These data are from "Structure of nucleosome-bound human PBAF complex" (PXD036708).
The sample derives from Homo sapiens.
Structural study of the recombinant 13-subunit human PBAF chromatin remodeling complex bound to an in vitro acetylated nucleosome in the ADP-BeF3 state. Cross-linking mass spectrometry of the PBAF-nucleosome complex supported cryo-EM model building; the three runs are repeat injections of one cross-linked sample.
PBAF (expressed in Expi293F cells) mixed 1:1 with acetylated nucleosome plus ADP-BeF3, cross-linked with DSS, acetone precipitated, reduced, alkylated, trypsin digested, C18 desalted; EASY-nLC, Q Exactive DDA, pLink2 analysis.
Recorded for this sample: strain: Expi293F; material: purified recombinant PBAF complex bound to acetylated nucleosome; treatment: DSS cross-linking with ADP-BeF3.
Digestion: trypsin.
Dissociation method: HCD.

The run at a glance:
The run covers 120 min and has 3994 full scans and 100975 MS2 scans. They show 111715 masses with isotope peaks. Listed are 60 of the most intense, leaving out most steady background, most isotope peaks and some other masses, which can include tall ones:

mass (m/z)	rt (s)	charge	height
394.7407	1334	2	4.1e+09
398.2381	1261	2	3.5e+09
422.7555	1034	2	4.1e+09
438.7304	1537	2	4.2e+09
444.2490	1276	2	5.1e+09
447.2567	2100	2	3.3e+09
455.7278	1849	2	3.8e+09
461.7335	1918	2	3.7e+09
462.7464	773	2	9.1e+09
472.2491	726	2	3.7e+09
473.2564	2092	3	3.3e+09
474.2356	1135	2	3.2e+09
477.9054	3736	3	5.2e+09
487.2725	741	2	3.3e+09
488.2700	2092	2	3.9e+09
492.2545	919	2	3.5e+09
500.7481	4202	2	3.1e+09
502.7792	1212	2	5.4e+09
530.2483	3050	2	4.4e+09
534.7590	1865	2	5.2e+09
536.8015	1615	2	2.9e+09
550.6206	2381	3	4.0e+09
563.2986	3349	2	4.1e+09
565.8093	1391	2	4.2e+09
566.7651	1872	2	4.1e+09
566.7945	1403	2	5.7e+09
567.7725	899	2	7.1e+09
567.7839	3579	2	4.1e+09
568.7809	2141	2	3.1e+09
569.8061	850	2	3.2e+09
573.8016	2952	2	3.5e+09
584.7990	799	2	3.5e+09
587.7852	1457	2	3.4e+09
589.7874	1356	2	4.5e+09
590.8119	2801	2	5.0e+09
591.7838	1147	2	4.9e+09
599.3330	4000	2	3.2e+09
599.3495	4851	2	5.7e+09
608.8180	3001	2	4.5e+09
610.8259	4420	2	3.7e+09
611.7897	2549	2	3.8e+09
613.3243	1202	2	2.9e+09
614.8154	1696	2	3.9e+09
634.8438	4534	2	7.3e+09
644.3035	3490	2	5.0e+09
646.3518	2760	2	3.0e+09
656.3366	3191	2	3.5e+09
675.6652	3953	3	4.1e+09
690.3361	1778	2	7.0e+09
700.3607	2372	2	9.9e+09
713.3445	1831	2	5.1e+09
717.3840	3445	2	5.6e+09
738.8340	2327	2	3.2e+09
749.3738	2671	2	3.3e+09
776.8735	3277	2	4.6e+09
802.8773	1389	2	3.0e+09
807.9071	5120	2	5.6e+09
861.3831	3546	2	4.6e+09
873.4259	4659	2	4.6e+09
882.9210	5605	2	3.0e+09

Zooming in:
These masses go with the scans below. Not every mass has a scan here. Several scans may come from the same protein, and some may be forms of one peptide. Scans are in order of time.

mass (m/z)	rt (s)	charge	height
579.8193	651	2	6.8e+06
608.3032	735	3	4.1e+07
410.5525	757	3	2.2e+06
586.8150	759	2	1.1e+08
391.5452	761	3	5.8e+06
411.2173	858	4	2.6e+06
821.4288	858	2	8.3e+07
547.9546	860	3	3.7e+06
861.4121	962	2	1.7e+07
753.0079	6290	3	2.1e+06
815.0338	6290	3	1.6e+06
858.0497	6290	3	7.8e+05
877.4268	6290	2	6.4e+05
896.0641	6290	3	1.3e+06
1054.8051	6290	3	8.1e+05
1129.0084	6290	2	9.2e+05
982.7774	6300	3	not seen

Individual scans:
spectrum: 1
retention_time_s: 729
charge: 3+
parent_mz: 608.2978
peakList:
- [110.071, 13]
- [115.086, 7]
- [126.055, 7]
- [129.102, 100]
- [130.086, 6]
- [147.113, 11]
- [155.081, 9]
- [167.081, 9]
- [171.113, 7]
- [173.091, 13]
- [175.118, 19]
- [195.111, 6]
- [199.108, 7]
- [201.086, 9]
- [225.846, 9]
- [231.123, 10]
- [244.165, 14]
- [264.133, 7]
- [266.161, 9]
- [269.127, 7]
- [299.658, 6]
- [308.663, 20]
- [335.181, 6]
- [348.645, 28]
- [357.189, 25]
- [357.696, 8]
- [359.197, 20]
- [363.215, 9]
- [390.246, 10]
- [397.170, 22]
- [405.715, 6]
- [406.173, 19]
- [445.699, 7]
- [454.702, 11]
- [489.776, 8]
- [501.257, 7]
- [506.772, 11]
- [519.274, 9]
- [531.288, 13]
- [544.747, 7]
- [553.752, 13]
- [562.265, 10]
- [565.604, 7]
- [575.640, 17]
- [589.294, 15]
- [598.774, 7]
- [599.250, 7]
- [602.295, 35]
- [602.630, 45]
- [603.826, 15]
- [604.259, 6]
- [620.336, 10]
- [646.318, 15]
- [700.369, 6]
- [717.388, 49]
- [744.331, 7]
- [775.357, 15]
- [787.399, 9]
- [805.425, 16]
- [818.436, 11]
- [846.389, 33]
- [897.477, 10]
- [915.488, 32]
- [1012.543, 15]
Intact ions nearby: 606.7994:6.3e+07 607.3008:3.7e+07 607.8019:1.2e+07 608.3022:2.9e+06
First choice: KHS(ph)PSPPPPTPTESRK (70%) or KHSPS(ph)PPPPTPTESRK (25%)
Positional isomers that this scan does not fully resolve.
Source protein: SWI/SNF complex subunit SMARCC1 (SMARCC1, Q92922)
Annotated peaks, taking the likeliest candidate:
immonium H	110.07
y1-H2O	129.10
y1-NH3	130.09
y1	147.11
int(PT-CO)	171.11
int(PP)	195.11
int(PT)	199.11
b2	266.16
b6-H3PO4 2+	308.66
b3-H3PO4	335.18
b6-H2O 2+	348.65
b7-H3PO4 2+	357.19
y6 2+	359.20
y3	390.25
b7-H2O 2+	397.17
b8-H3PO4 2+	405.72
b7 2+	406.17
b8-H2O 2+	445.70
b8 2+	454.70
y9 2+	506.77
b10-H2O 2+	544.75
b10 2+	553.75
y15 3+	565.60
parent-H3PO4 3+	575.64
parent-H2O 3+	602.30
parent-NH3 3+	602.63
y11 2+	603.83
y5	620.34
y6-NH3	700.37
y6	717.39
y7	818.44
y8-H2O	897.48
y8	915.49
y9	1012.54

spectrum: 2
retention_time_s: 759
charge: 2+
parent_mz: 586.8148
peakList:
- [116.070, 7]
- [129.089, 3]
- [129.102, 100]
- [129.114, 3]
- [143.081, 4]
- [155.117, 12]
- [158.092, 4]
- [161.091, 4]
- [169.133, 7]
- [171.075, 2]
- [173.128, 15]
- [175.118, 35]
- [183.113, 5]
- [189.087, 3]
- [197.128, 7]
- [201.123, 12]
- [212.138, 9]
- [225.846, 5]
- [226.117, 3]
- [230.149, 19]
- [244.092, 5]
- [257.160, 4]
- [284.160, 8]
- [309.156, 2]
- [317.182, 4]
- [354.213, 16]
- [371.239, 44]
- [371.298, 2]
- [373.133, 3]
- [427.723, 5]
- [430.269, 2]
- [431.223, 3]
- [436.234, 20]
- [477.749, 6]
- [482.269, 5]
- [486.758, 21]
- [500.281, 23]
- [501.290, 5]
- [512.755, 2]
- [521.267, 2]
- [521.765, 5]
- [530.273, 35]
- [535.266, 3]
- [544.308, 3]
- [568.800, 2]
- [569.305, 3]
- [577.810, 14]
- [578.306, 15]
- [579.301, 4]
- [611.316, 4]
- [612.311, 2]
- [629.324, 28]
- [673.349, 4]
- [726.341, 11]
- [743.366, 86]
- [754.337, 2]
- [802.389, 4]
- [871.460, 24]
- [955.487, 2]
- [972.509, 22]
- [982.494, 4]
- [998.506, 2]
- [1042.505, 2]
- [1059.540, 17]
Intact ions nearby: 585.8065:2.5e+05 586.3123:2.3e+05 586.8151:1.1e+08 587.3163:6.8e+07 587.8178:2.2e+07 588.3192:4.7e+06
First choice: ISTKNEEPVR (99%)
Source protein: SWI/SNF complex subunit SMARCC1 (SMARCC1, Q92922)
Annotated peaks:
immonium R	129.11
y1-NH3	158.09
int(ST-CO)	161.09
int(PV-CO)	169.13
int(ST-H2O)	171.08
a2	173.13
y1	175.12
b2-H2O	183.11
int(ST)	189.09
int(PV)	197.13
b2	201.12
int(TK-H2O)	212.14
int(TK)	230.15
int(NE)	244.09
y2-NH3	257.16
b3-H2O	284.16
int(STK)	317.18
y3-NH3	354.21
y3	371.24
int(NEE)	373.13
y7-NH3 2+	427.72
b4	430.27
int(STKN)	431.22
y7 2+	436.23
y8-H2O 2+	477.75
y4-H2O	482.27
y8 2+	486.76
y4	500.28
y9-H2O 2+	521.27
y9-NH3 2+	521.77
y9 2+	530.27
b5	544.31
parent-H2O 2+	577.81
parent-NH3 2+	578.31
y5-H2O	611.32
y5	629.32
b6	673.35
y6-NH3	726.34
y6	743.37
b7	802.39
y7	871.46
y8-NH3	955.49
y8	972.51
b9	998.51
y9-NH3	1042.51
y9	1059.54

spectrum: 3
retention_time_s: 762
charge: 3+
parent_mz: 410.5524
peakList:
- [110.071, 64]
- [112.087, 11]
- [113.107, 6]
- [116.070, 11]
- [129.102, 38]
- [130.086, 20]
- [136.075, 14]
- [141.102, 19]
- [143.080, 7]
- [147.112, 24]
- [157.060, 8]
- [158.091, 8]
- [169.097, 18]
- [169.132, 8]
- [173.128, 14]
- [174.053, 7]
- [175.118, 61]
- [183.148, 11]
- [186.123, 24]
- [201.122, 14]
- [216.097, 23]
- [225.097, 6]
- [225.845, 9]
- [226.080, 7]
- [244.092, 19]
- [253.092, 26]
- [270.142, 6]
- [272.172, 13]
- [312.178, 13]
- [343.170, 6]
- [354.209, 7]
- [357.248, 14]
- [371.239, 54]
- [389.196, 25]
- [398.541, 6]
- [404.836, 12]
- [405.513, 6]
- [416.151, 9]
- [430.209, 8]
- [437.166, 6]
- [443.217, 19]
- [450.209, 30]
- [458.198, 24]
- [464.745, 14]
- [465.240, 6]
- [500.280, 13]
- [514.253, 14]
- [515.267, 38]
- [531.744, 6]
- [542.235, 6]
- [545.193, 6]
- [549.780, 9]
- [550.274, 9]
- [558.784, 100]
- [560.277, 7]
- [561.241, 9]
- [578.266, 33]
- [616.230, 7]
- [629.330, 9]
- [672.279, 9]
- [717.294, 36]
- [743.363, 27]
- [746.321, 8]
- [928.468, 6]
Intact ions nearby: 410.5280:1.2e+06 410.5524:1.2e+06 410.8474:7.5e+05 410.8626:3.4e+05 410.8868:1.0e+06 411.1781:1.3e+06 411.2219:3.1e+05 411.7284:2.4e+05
Compared with scan 2, the neutral mass is about 57.02 Da heavier. Recurring here: scan 2's b2, y1, y3, y4 and y6. Moved by the same mass, divided by the ion's charge: that scan's y7 2+ to 464.75, y8 2+ to 515.27, y9 2+ to 558.78.
First choice: ISTK(cam)NEEPVR (90%)
Source protein: SWI/SNF complex subunit SMARCC1 (SMARCC1, Q92922)
Annotated peaks:
immonium R-NH3	112.09
y1-NH3	158.09
a2	173.13
y1	175.12
y3 2+	186.12
b2	201.12
y3-NH3	354.21
y3	371.24
b7 2+	430.21
y7 2+	464.75
y4	500.28
y8 2+	515.27
y9-H2O 2+	549.78
y9-NH3 2+	550.27
y9 2+	558.78
y6	743.36

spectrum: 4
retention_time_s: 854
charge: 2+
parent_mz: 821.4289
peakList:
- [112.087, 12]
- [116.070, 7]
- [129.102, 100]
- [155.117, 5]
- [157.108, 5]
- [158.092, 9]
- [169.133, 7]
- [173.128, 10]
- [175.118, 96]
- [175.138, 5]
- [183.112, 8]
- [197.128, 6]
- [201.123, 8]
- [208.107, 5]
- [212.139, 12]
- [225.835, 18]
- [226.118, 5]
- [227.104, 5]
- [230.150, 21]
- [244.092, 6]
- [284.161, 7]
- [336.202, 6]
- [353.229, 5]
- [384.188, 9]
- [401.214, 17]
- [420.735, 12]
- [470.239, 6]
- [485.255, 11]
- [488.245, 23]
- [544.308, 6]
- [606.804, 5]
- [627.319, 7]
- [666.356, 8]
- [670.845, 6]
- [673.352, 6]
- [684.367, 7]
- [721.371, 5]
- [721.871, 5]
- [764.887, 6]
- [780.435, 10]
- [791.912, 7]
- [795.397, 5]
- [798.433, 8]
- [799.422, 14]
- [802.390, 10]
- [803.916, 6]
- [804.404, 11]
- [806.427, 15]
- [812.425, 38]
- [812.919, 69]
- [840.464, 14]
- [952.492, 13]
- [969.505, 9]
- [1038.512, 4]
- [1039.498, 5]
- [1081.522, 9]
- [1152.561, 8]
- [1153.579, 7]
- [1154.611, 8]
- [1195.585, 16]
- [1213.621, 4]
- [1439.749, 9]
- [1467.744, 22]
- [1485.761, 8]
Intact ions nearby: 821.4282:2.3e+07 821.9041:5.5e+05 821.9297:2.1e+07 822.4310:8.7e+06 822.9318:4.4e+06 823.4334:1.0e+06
Relative to scan 3, the neutral mass is about 412.21 Da heavier. Recurring here: scan 3's b2 and y1. Shifted by that mass, divided by the ion's charge: scan 3's y7 2+ to 670.85 (y11 2+ here), y8 2+ to 721.37 (y12 2+ here), y9 2+ to 764.89 (y13 2+ here).
First choice: ISTKNEEPVRSPER (99%)
Source protein: SWI/SNF complex subunit SMARCC1 (SMARCC1, Q92922)
Annotated peaks:
immonium R-NH3	112.09
y1-H2O	157.11
y1-NH3	158.09
int(PV-CO)	169.13
a2	173.13
y1	175.12
b2-H2O	183.11
int(PV)	197.13
b2	201.12
int(TK-H2O)	212.14
int(EP)	227.10
int(TK)	230.15
int(NE)	244.09
b3-H2O	284.16
int(PVR)	353.23
y3-NH3	384.19
y3	401.21
y7 2+	420.74
y4-H2O	470.24
y8 2+	485.26
y4	488.25
b5	544.31
y10 2+	606.80
y5-NH3	627.32
int(PVRSPE)	666.36
y11 2+	670.85
b6	673.35
y12 2+	721.37
y12 2+ M+1	721.87
y13 2+	764.89
b7	802.39
parent-H2O 2+	812.43
parent-NH3 2+	812.92
y7	840.46
y8-NH3	952.49
y8	969.51
y9-NH3	1081.52
b10	1154.61
y10-NH3	1195.59
a13	1439.75
b13	1467.74

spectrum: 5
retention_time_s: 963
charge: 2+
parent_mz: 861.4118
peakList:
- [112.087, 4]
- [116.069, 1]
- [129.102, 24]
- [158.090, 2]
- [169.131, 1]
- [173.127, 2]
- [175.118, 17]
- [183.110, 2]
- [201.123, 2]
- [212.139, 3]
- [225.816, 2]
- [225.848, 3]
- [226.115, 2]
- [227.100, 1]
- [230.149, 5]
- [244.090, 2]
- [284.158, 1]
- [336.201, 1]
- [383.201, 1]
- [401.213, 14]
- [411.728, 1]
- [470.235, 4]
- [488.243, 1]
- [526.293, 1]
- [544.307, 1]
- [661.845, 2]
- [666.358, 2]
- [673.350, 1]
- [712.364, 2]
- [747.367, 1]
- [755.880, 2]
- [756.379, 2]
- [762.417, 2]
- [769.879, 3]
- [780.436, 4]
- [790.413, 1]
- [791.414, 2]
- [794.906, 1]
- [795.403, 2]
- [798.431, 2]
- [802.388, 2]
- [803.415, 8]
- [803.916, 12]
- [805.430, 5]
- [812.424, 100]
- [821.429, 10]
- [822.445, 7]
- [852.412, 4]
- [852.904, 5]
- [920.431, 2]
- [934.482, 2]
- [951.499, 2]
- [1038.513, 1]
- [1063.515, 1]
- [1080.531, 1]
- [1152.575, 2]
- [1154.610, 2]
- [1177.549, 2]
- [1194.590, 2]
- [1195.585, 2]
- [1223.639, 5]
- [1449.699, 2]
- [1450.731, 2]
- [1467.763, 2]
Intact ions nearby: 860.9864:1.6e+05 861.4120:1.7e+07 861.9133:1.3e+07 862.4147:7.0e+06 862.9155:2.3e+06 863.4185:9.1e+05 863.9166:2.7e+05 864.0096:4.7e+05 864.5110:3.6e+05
Compared with scan 4, this peptide measures about 79.97 Da heavier. The peaks in common include scan 4's b2, b5, b6, b7, b10, y1 and y3. Shifted by that mass: that scan's y7 to 920.43.
First choice: ISTKNEEPVRS(ph)PER (98%)
Source protein: SWI/SNF complex subunit SMARCC1 (SMARCC1, Q92922)
Annotated peaks:
immonium R-NH3	112.09
y1-NH3	158.09
a2	173.13
y1	175.12
b2-H2O	183.11
b2	201.12
int(TK-H2O)	212.14
int(EP)	227.10
int(TK)	230.15
int(NE)	244.09
b3-H2O	284.16
y3-H2O	383.20
y3	401.21
y7-H3PO4 2+	411.73
y4-H3PO4	470.24
b5-H2O	526.29
b5	544.31
y11-H3PO4 2+	661.85
b6	673.35
y12-H3PO4 2+	712.36
y13-H3PO4 2+	755.88
y13-H3PO4 2+ M+1	756.38
b7	802.39
parent-H3PO4 2+	812.42
parent-H2O 2+	852.41
parent-NH3 2+	852.90
y7	920.43
y8-H3PO4	951.50
y9-H3PO4	1080.53
b10	1154.61
y10-H3PO4	1194.59
y10-H3PO4 M+1	1195.59
b11-H3PO4	1223.64

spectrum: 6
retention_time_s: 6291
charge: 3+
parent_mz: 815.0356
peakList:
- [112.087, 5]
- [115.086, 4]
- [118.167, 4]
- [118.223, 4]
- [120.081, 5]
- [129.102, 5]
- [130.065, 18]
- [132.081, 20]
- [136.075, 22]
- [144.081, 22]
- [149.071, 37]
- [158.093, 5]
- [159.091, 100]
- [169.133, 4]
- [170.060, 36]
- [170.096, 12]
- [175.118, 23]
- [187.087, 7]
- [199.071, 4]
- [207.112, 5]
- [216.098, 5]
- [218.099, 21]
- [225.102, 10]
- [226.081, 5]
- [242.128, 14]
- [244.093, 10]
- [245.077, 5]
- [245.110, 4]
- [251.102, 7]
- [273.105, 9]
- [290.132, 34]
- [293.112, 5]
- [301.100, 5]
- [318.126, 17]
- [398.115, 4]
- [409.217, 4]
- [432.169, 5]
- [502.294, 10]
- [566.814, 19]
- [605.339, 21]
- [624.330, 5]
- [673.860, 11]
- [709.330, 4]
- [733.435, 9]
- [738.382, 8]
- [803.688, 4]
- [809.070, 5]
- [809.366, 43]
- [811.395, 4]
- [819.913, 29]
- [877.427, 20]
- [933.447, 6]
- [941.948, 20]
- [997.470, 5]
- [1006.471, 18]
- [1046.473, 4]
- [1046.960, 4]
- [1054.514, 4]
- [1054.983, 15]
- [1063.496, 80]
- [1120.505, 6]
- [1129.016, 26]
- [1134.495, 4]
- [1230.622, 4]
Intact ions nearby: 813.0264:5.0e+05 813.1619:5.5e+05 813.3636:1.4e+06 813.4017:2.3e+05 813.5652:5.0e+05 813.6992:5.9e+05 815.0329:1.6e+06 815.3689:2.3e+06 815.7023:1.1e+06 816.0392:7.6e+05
First choice: WMNEEDYEVDENRKPVSFR (99%)
Source protein: SWI/SNF complex subunit SMARCC1 (SMARCC1, Q92922)
Annotated peaks:
immonium R-NH3	112.09
immonium F	120.08
immonium Y	136.08
y1-NH3	158.09
immonium W	159.09
y1	175.12
int(NE-CO)	216.10
int(NE-H2O)	226.08
int(NE)	244.09
int(ED)	245.08
a2	290.13
int(YE)	293.11
b2	318.13
y3	409.22
b3	432.17
y8 2+	502.29
y9 2+	566.81
y5	605.34
y10 2+	624.33
y11 2+	673.86
y17 3+	709.33
y6	733.44
y12 2+	738.38
parent-NH3 3+	809.37
y13-NH3 2+	811.40
y13 2+	819.91
y14 2+	877.43
y15 2+	941.95
y16-H2O 2+	997.47
y16 2+	1006.47
y17-NH3 2+	1054.98
y17 2+	1063.50
y18-NH3 2+	1120.51
y18 2+	1129.02
y10-NH3	1230.62

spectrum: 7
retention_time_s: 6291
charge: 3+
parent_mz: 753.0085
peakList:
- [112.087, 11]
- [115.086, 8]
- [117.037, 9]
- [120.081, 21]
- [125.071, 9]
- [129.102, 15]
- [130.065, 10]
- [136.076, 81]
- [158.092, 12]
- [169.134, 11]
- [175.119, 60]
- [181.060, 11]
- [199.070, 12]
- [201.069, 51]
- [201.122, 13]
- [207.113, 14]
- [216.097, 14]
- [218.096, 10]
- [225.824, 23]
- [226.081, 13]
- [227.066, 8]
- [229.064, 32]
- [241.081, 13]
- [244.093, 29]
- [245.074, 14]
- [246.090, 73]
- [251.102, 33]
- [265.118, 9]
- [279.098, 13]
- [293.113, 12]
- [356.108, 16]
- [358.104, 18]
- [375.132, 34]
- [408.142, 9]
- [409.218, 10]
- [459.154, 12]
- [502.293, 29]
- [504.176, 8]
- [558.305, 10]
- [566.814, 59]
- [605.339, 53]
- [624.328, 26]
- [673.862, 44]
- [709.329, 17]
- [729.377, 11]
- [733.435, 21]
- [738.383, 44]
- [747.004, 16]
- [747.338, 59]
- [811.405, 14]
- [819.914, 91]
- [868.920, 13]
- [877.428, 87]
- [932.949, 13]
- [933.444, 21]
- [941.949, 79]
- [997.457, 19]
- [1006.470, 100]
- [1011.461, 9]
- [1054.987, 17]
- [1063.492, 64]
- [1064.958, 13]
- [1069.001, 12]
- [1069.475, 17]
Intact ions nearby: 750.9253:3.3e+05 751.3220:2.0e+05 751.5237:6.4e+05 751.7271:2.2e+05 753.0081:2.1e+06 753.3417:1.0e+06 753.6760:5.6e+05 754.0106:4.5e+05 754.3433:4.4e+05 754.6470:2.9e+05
Compared with scan 6, the neutral mass is about 186.08 Da lighter. The two peak together, so the shorter may have broken off the longer in the ion source. Recurring here: that scan's y11 2+, y12 2+, y13 2+, y14 2+, y15 2+, y16 2+, y17 2+ and y17 3+. Moved by the same mass: scan 6's b3 to 246.09 (b2 here).
First choice: MNEEDYEVDENRKPVSFR (99%)
Source protein: SWI/SNF complex subunit SMARCC1 (SMARCC1, Q92922)
Annotated peaks:
immonium R-NH3	112.09
immonium F	120.08
immonium Y	136.08
y1-NH3	158.09
y1	175.12
int(NE-CO)	216.10
a2	218.10
int(NE-H2O)	226.08
b2-NH3	229.06
int(NE)	244.09
b2	246.09
int(DY-CO)	251.10
int(YE-CO)	265.12
int(DY)	279.10
int(YE)	293.11
b3-NH3	358.10
b3	375.13
int(EDY)	408.14
y3	409.22
y8 2+	502.29
b4	504.18
y9-NH3 2+	558.31
y9 2+	566.81
y5	605.34
y10 2+	624.33
y11 2+	673.86
y17 3+	709.33
y12-H2O 2+	729.38
y6	733.44
y12 2+	738.38
parent-H2O 3+	747.00
parent-NH3 3+	747.34
y13-NH3 2+	811.41
y13 2+	819.91
y14-NH3 2+	868.92
y14 2+	877.43
y15-H2O 2+	932.95
y15-NH3 2+	933.44
y15 2+	941.95
y16-H2O 2+	997.46
y16 2+	1006.47
y17-NH3 2+	1054.99
y17 2+	1063.49

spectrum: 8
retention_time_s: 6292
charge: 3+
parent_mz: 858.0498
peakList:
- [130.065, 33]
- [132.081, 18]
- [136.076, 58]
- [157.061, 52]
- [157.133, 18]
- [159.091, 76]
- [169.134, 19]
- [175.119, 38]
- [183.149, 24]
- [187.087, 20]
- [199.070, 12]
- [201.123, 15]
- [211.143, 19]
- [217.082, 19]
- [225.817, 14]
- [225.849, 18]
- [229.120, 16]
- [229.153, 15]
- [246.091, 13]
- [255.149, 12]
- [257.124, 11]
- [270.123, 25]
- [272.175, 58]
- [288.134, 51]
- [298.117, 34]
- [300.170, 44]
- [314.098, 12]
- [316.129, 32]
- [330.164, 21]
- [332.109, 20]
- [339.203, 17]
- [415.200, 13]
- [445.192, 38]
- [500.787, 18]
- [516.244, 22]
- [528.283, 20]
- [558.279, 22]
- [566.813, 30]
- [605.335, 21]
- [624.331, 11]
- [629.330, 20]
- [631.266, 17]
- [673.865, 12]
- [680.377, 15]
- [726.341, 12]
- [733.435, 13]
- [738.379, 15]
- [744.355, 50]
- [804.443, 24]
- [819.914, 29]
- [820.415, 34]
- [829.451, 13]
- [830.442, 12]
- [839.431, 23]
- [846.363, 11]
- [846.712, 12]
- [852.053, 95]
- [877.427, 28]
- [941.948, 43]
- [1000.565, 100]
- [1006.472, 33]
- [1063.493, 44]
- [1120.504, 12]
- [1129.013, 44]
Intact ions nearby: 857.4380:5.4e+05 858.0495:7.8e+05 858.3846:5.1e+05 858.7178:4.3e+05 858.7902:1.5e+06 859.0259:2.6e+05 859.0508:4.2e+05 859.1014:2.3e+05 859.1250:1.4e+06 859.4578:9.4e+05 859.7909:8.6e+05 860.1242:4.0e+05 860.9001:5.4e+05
Against scan 6, this peptide measures about 129.04 Da heavier. The two peak together, so the shorter may have broken off the longer in the ion source. Shared peaks include that scan's y11 2+, y12 2+, y13 2+, y14 2+, y15 2+, y16 2+, y17 2+ and y18 2+.
First choice: EWMNEEDYEVDENRKPVSFR (99%)
Source protein: SWI/SNF complex subunit SMARCC1 (SMARCC1, Q92922)
Annotated peaks:
immonium Y	136.08
immonium W	159.09
y1	175.12
int(EV-CO)	201.12
int(EV)	229.12
int(MN)	246.09
a2	288.13
b2-H2O	298.12
b2	316.13
y9 2+	566.81
y5	605.34
y10 2+	624.33
y11 2+	673.87
y6	733.44
y12 2+	738.38
y13 2+	819.91
y13 2+ M+1	820.42
parent-H2O 3+	852.05
y14 2+	877.43
y15 2+	941.95
y16 2+	1006.47
y17 2+	1063.49
y18-NH3 2+	1120.50
y18 2+	1129.01

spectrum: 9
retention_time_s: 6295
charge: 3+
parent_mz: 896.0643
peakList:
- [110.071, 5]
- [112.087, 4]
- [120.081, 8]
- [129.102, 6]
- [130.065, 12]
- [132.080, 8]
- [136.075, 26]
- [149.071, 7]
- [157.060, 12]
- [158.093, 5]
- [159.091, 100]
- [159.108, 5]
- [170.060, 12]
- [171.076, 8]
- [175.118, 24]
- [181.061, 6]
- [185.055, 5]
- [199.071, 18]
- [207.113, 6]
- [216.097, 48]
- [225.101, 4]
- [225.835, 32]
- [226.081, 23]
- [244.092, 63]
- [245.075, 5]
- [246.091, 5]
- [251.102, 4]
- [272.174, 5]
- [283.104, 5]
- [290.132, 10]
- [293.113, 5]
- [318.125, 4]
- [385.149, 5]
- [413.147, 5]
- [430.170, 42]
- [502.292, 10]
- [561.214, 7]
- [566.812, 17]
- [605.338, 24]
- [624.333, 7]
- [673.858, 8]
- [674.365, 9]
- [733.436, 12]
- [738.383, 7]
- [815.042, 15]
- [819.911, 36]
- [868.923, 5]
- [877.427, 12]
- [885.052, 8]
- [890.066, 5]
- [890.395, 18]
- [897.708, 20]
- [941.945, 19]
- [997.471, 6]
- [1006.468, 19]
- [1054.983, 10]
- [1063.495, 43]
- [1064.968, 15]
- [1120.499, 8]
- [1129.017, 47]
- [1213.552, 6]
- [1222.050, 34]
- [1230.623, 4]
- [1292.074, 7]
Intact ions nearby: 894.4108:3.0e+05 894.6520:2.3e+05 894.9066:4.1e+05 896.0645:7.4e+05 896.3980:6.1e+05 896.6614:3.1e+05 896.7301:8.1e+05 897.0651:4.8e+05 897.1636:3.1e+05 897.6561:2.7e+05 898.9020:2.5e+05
Relative to scan 8, this peptide measures about 114.04 Da heavier. The two peak together, so the shorter may have broken off the longer in the ion source. The peaks in common include scan 8's y11 2+, y12 2+, y13 2+, y14 2+, y15 2+, y16 2+, y17 2+ and y18 2+. Shifted by that mass: that scan's b2 to 430.17 (b3 here).
First choice: NEWMNEEDYEVDENRKPVSFR (99%)
Source protein: SWI/SNF complex subunit SMARCC1 (SMARCC1, Q92922)
Annotated peaks:
immonium R-NH3	112.09
immonium F	120.08
immonium Y	136.08
y1-NH3	158.09
immonium W	159.09
y1	175.12
a2	216.10
b2-H2O	226.08
b2	244.09
int(ED)	245.08
int(MN)	246.09
int(WM-CO)	290.13
int(YE)	293.11
int(WM)	318.13
b3-NH3	413.15
b3	430.17
y8 2+	502.29
b4	561.21
y9 2+	566.81
y5	605.34
y10 2+	624.33
y11 2+	673.86
y11 2+ M+1	674.37
y6	733.44
y12 2+	738.38
y13 2+	819.91
y14-NH3 2+	868.92
y14 2+	877.43
parent-H2O 3+	890.07
parent-NH3 3+	890.40
y15 2+	941.95
y16-H2O 2+	997.47
y16 2+	1006.47
y17-NH3 2+	1054.98
y17 2+	1063.50
y18-NH3 2+	1120.50
y18 2+	1129.02
y19 2+	1222.05
y10-NH3	1230.62

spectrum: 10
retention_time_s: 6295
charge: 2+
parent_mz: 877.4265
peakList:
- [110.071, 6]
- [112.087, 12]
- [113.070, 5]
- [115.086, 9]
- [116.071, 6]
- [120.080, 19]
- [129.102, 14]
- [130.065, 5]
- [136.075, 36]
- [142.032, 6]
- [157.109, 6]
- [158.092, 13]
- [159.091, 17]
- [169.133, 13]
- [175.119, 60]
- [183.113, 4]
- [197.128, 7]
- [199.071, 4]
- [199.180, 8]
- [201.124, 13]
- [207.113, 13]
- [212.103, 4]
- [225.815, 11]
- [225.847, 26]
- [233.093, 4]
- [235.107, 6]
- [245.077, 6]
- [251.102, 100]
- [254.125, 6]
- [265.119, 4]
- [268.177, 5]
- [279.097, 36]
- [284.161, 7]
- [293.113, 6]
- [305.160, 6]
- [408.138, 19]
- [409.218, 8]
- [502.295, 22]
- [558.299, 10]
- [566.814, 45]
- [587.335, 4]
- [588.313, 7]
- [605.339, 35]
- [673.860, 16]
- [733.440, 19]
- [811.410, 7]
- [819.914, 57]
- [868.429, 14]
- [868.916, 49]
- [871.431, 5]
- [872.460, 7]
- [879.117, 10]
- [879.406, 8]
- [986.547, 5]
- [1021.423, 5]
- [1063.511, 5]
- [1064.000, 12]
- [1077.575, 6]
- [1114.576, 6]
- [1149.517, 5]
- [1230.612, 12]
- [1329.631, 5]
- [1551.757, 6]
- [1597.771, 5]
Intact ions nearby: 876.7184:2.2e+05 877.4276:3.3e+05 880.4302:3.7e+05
Against scan 7, the neutral mass is about 503.17 Da lighter. The two peak together, so the shorter may have broken off the longer in the ion source. Recurring here: scan 7's y1, y3, y5, y6, y8 2+, y9 2+, y11 2+ and y13 2+.
First choice: DYEVDENRKPVSFR (99%)
Source protein: SWI/SNF complex subunit SMARCC1 (SMARCC1, Q92922)
Annotated peaks:
immonium R-NH3	112.09
immonium F	120.08
immonium Y	136.08
y1-H2O	157.11
y1-NH3	158.09
int(PV-CO)	169.13
y1	175.12
int(PV)	197.13
int(SF-CO)	207.11
int(SF)	235.11
int(DE)	245.08
a2	251.10
int(YE-CO)	265.12
b2	279.10
int(PVS)	284.16
int(YE)	293.11
y2-NH3	305.16
b3	408.14
y3	409.22
y8 2+	502.30
y9-NH3 2+	558.30
y9 2+	566.81
y5-H2O	587.34
y5-NH3	588.31
y5	605.34
y11 2+	673.86
y6	733.44
y13 2+	819.91
parent-H2O 2+	868.43
parent-NH3 2+	868.92
y8-NH3	986.55
b8	1021.42
b9	1149.52
y10-NH3	1230.61

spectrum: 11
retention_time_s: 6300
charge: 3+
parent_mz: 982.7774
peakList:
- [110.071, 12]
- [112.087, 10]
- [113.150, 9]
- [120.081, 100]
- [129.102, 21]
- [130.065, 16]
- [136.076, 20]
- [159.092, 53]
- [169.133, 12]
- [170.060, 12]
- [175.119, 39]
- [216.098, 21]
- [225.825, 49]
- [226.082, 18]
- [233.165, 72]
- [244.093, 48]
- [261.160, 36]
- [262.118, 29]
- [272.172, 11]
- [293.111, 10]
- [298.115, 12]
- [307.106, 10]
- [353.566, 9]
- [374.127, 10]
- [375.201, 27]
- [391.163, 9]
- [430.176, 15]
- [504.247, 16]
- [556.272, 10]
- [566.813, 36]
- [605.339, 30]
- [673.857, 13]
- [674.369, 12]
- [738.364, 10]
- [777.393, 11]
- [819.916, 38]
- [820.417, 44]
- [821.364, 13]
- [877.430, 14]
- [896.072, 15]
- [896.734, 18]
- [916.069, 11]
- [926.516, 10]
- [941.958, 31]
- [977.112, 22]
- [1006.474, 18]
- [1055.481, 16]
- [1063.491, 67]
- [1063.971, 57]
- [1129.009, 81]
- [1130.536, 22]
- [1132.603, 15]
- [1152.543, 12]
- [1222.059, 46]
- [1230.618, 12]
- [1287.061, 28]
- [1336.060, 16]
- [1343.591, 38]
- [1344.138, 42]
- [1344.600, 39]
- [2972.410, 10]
Relative to scan 9, this peptide measures about 260.14 Da heavier. Shared peaks include that scan's y11 2+, y13 2+, y14 2+, y15 2+, y16 2+, y17 2+, y18 2+ and y19 2+. Shifted by that mass: that scan's b4 to 821.36 (b6 here).
First choice: IFNEWMNEEDYEVDENRKPVSFR (99%)
Source protein: SWI/SNF complex subunit SMARCC1 (SMARCC1, Q92922)
Annotated peaks:
immonium R-NH3	112.09
immonium F	120.08
immonium Y	136.08
immonium W	159.09
y1	175.12
int(NE-CO)	216.10
int(NE-H2O)	226.08
a2	233.17
int(NE)	244.09
b2	261.16
int(FN)	262.12
int(YE)	293.11
b3	375.20
int(FNE)	391.16
b4	504.25
y9 2+	566.81
y5	605.34
y11 2+	673.86
y13 2+	819.92
y13 2+ M+1	820.42
b6	821.36
y14 2+	877.43
y21 3+	896.07
y15 2+	941.96
parent-NH3 3+	977.11
y16 2+	1006.47
y17 2+	1063.49
y18 2+	1129.01
y9	1132.60
y19 2+	1222.06
y10-NH3	1230.62
y21 2+	1343.59

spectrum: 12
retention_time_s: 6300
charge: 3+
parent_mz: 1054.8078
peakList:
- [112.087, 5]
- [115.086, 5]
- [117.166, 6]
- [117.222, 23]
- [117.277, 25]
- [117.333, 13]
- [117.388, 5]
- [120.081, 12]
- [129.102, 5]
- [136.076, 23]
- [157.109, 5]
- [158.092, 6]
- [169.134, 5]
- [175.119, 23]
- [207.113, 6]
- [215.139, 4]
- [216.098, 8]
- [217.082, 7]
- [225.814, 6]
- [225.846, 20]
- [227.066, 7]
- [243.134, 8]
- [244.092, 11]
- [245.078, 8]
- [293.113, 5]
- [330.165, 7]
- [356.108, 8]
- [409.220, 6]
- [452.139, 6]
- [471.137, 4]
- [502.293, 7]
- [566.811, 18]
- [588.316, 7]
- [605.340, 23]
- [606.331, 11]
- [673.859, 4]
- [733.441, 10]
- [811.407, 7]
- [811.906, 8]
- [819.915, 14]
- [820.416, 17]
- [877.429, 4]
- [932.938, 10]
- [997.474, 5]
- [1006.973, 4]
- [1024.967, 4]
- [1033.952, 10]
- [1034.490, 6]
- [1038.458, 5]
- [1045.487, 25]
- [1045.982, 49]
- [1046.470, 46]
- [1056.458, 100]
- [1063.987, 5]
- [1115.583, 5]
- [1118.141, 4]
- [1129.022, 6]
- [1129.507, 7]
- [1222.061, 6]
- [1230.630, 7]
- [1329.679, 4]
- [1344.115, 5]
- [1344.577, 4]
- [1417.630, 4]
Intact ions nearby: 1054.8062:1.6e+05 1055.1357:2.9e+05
Against scan 11, the neutral mass is about 216.09 Da heavier. Shared peaks include that scan's y1, y5, y9 2+, y11 2+, y13 2+, y14 2+, y18 2+ and y19 2+.
First choice: TDIFNEWMNEEDYEVDENRKPVSFR (99%)
Source protein: SWI/SNF complex subunit SMARCC1 (SMARCC1, Q92922)
Annotated peaks:
immonium R-NH3	112.09
immonium F	120.08
immonium Y	136.08
y1-H2O	157.11
y1-NH3	158.09
y1	175.12
b2	217.08
b3	330.17
y3	409.22
y8 2+	502.29
y9 2+	566.81
y5-NH3	588.32
y5	605.34
y11 2+	673.86
y6	733.44
y13-NH3 2+	811.41
y13-NH3 2+ M+1	811.91
y13 2+	819.92
y13 2+ M+1	820.42
y14 2+	877.43
y15-H2O 2+	932.94
y16-H2O 2+	997.47
y9-NH3	1115.58
y18 2+	1129.02
y19 2+	1222.06
y10-NH3	1230.63
y11-NH3	1329.68

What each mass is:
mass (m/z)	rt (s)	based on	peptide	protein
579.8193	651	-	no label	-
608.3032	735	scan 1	KHS(ph)PSPPPPTPTESRK (site uncertain)	SMARCC1
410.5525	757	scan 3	ISTK(cam)NEEPVR	SMARCC1
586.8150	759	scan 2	ISTKNEEPVR	SMARCC1
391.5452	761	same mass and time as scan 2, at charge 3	ISTKNEEPVR	SMARCC1
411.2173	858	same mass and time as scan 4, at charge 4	ISTKNEEPVRSPER	SMARCC1
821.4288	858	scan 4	ISTKNEEPVRSPER	SMARCC1
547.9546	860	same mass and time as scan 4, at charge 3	ISTKNEEPVRSPER	SMARCC1
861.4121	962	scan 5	ISTKNEEPVRS(ph)PER	SMARCC1
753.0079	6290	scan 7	MNEEDYEVDENRKPVSFR	SMARCC1
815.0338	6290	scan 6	WMNEEDYEVDENRKPVSFR	SMARCC1
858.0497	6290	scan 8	EWMNEEDYEVDENRKPVSFR	SMARCC1
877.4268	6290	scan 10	DYEVDENRKPVSFR	SMARCC1
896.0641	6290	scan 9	NEWMNEEDYEVDENRKPVSFR	SMARCC1
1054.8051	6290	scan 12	TDIFNEWMNEEDYEVDENRKPVSFR	SMARCC1
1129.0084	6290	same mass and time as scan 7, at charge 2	MNEEDYEVDENRKPVSFR	SMARCC1
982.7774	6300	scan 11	IFNEWMNEEDYEVDENRKPVSFR	SMARCC1

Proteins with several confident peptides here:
- Scans 1, 2, 3, 4, 5, 6, 7, 8, 9, 10, 11 and 12: 10 peptides of SWI/SNF complex subunit SMARCC1 (SMARCC1, Q92922). These scans cover residues 273-297, 300-313 and 326-341 of its 1105 residues.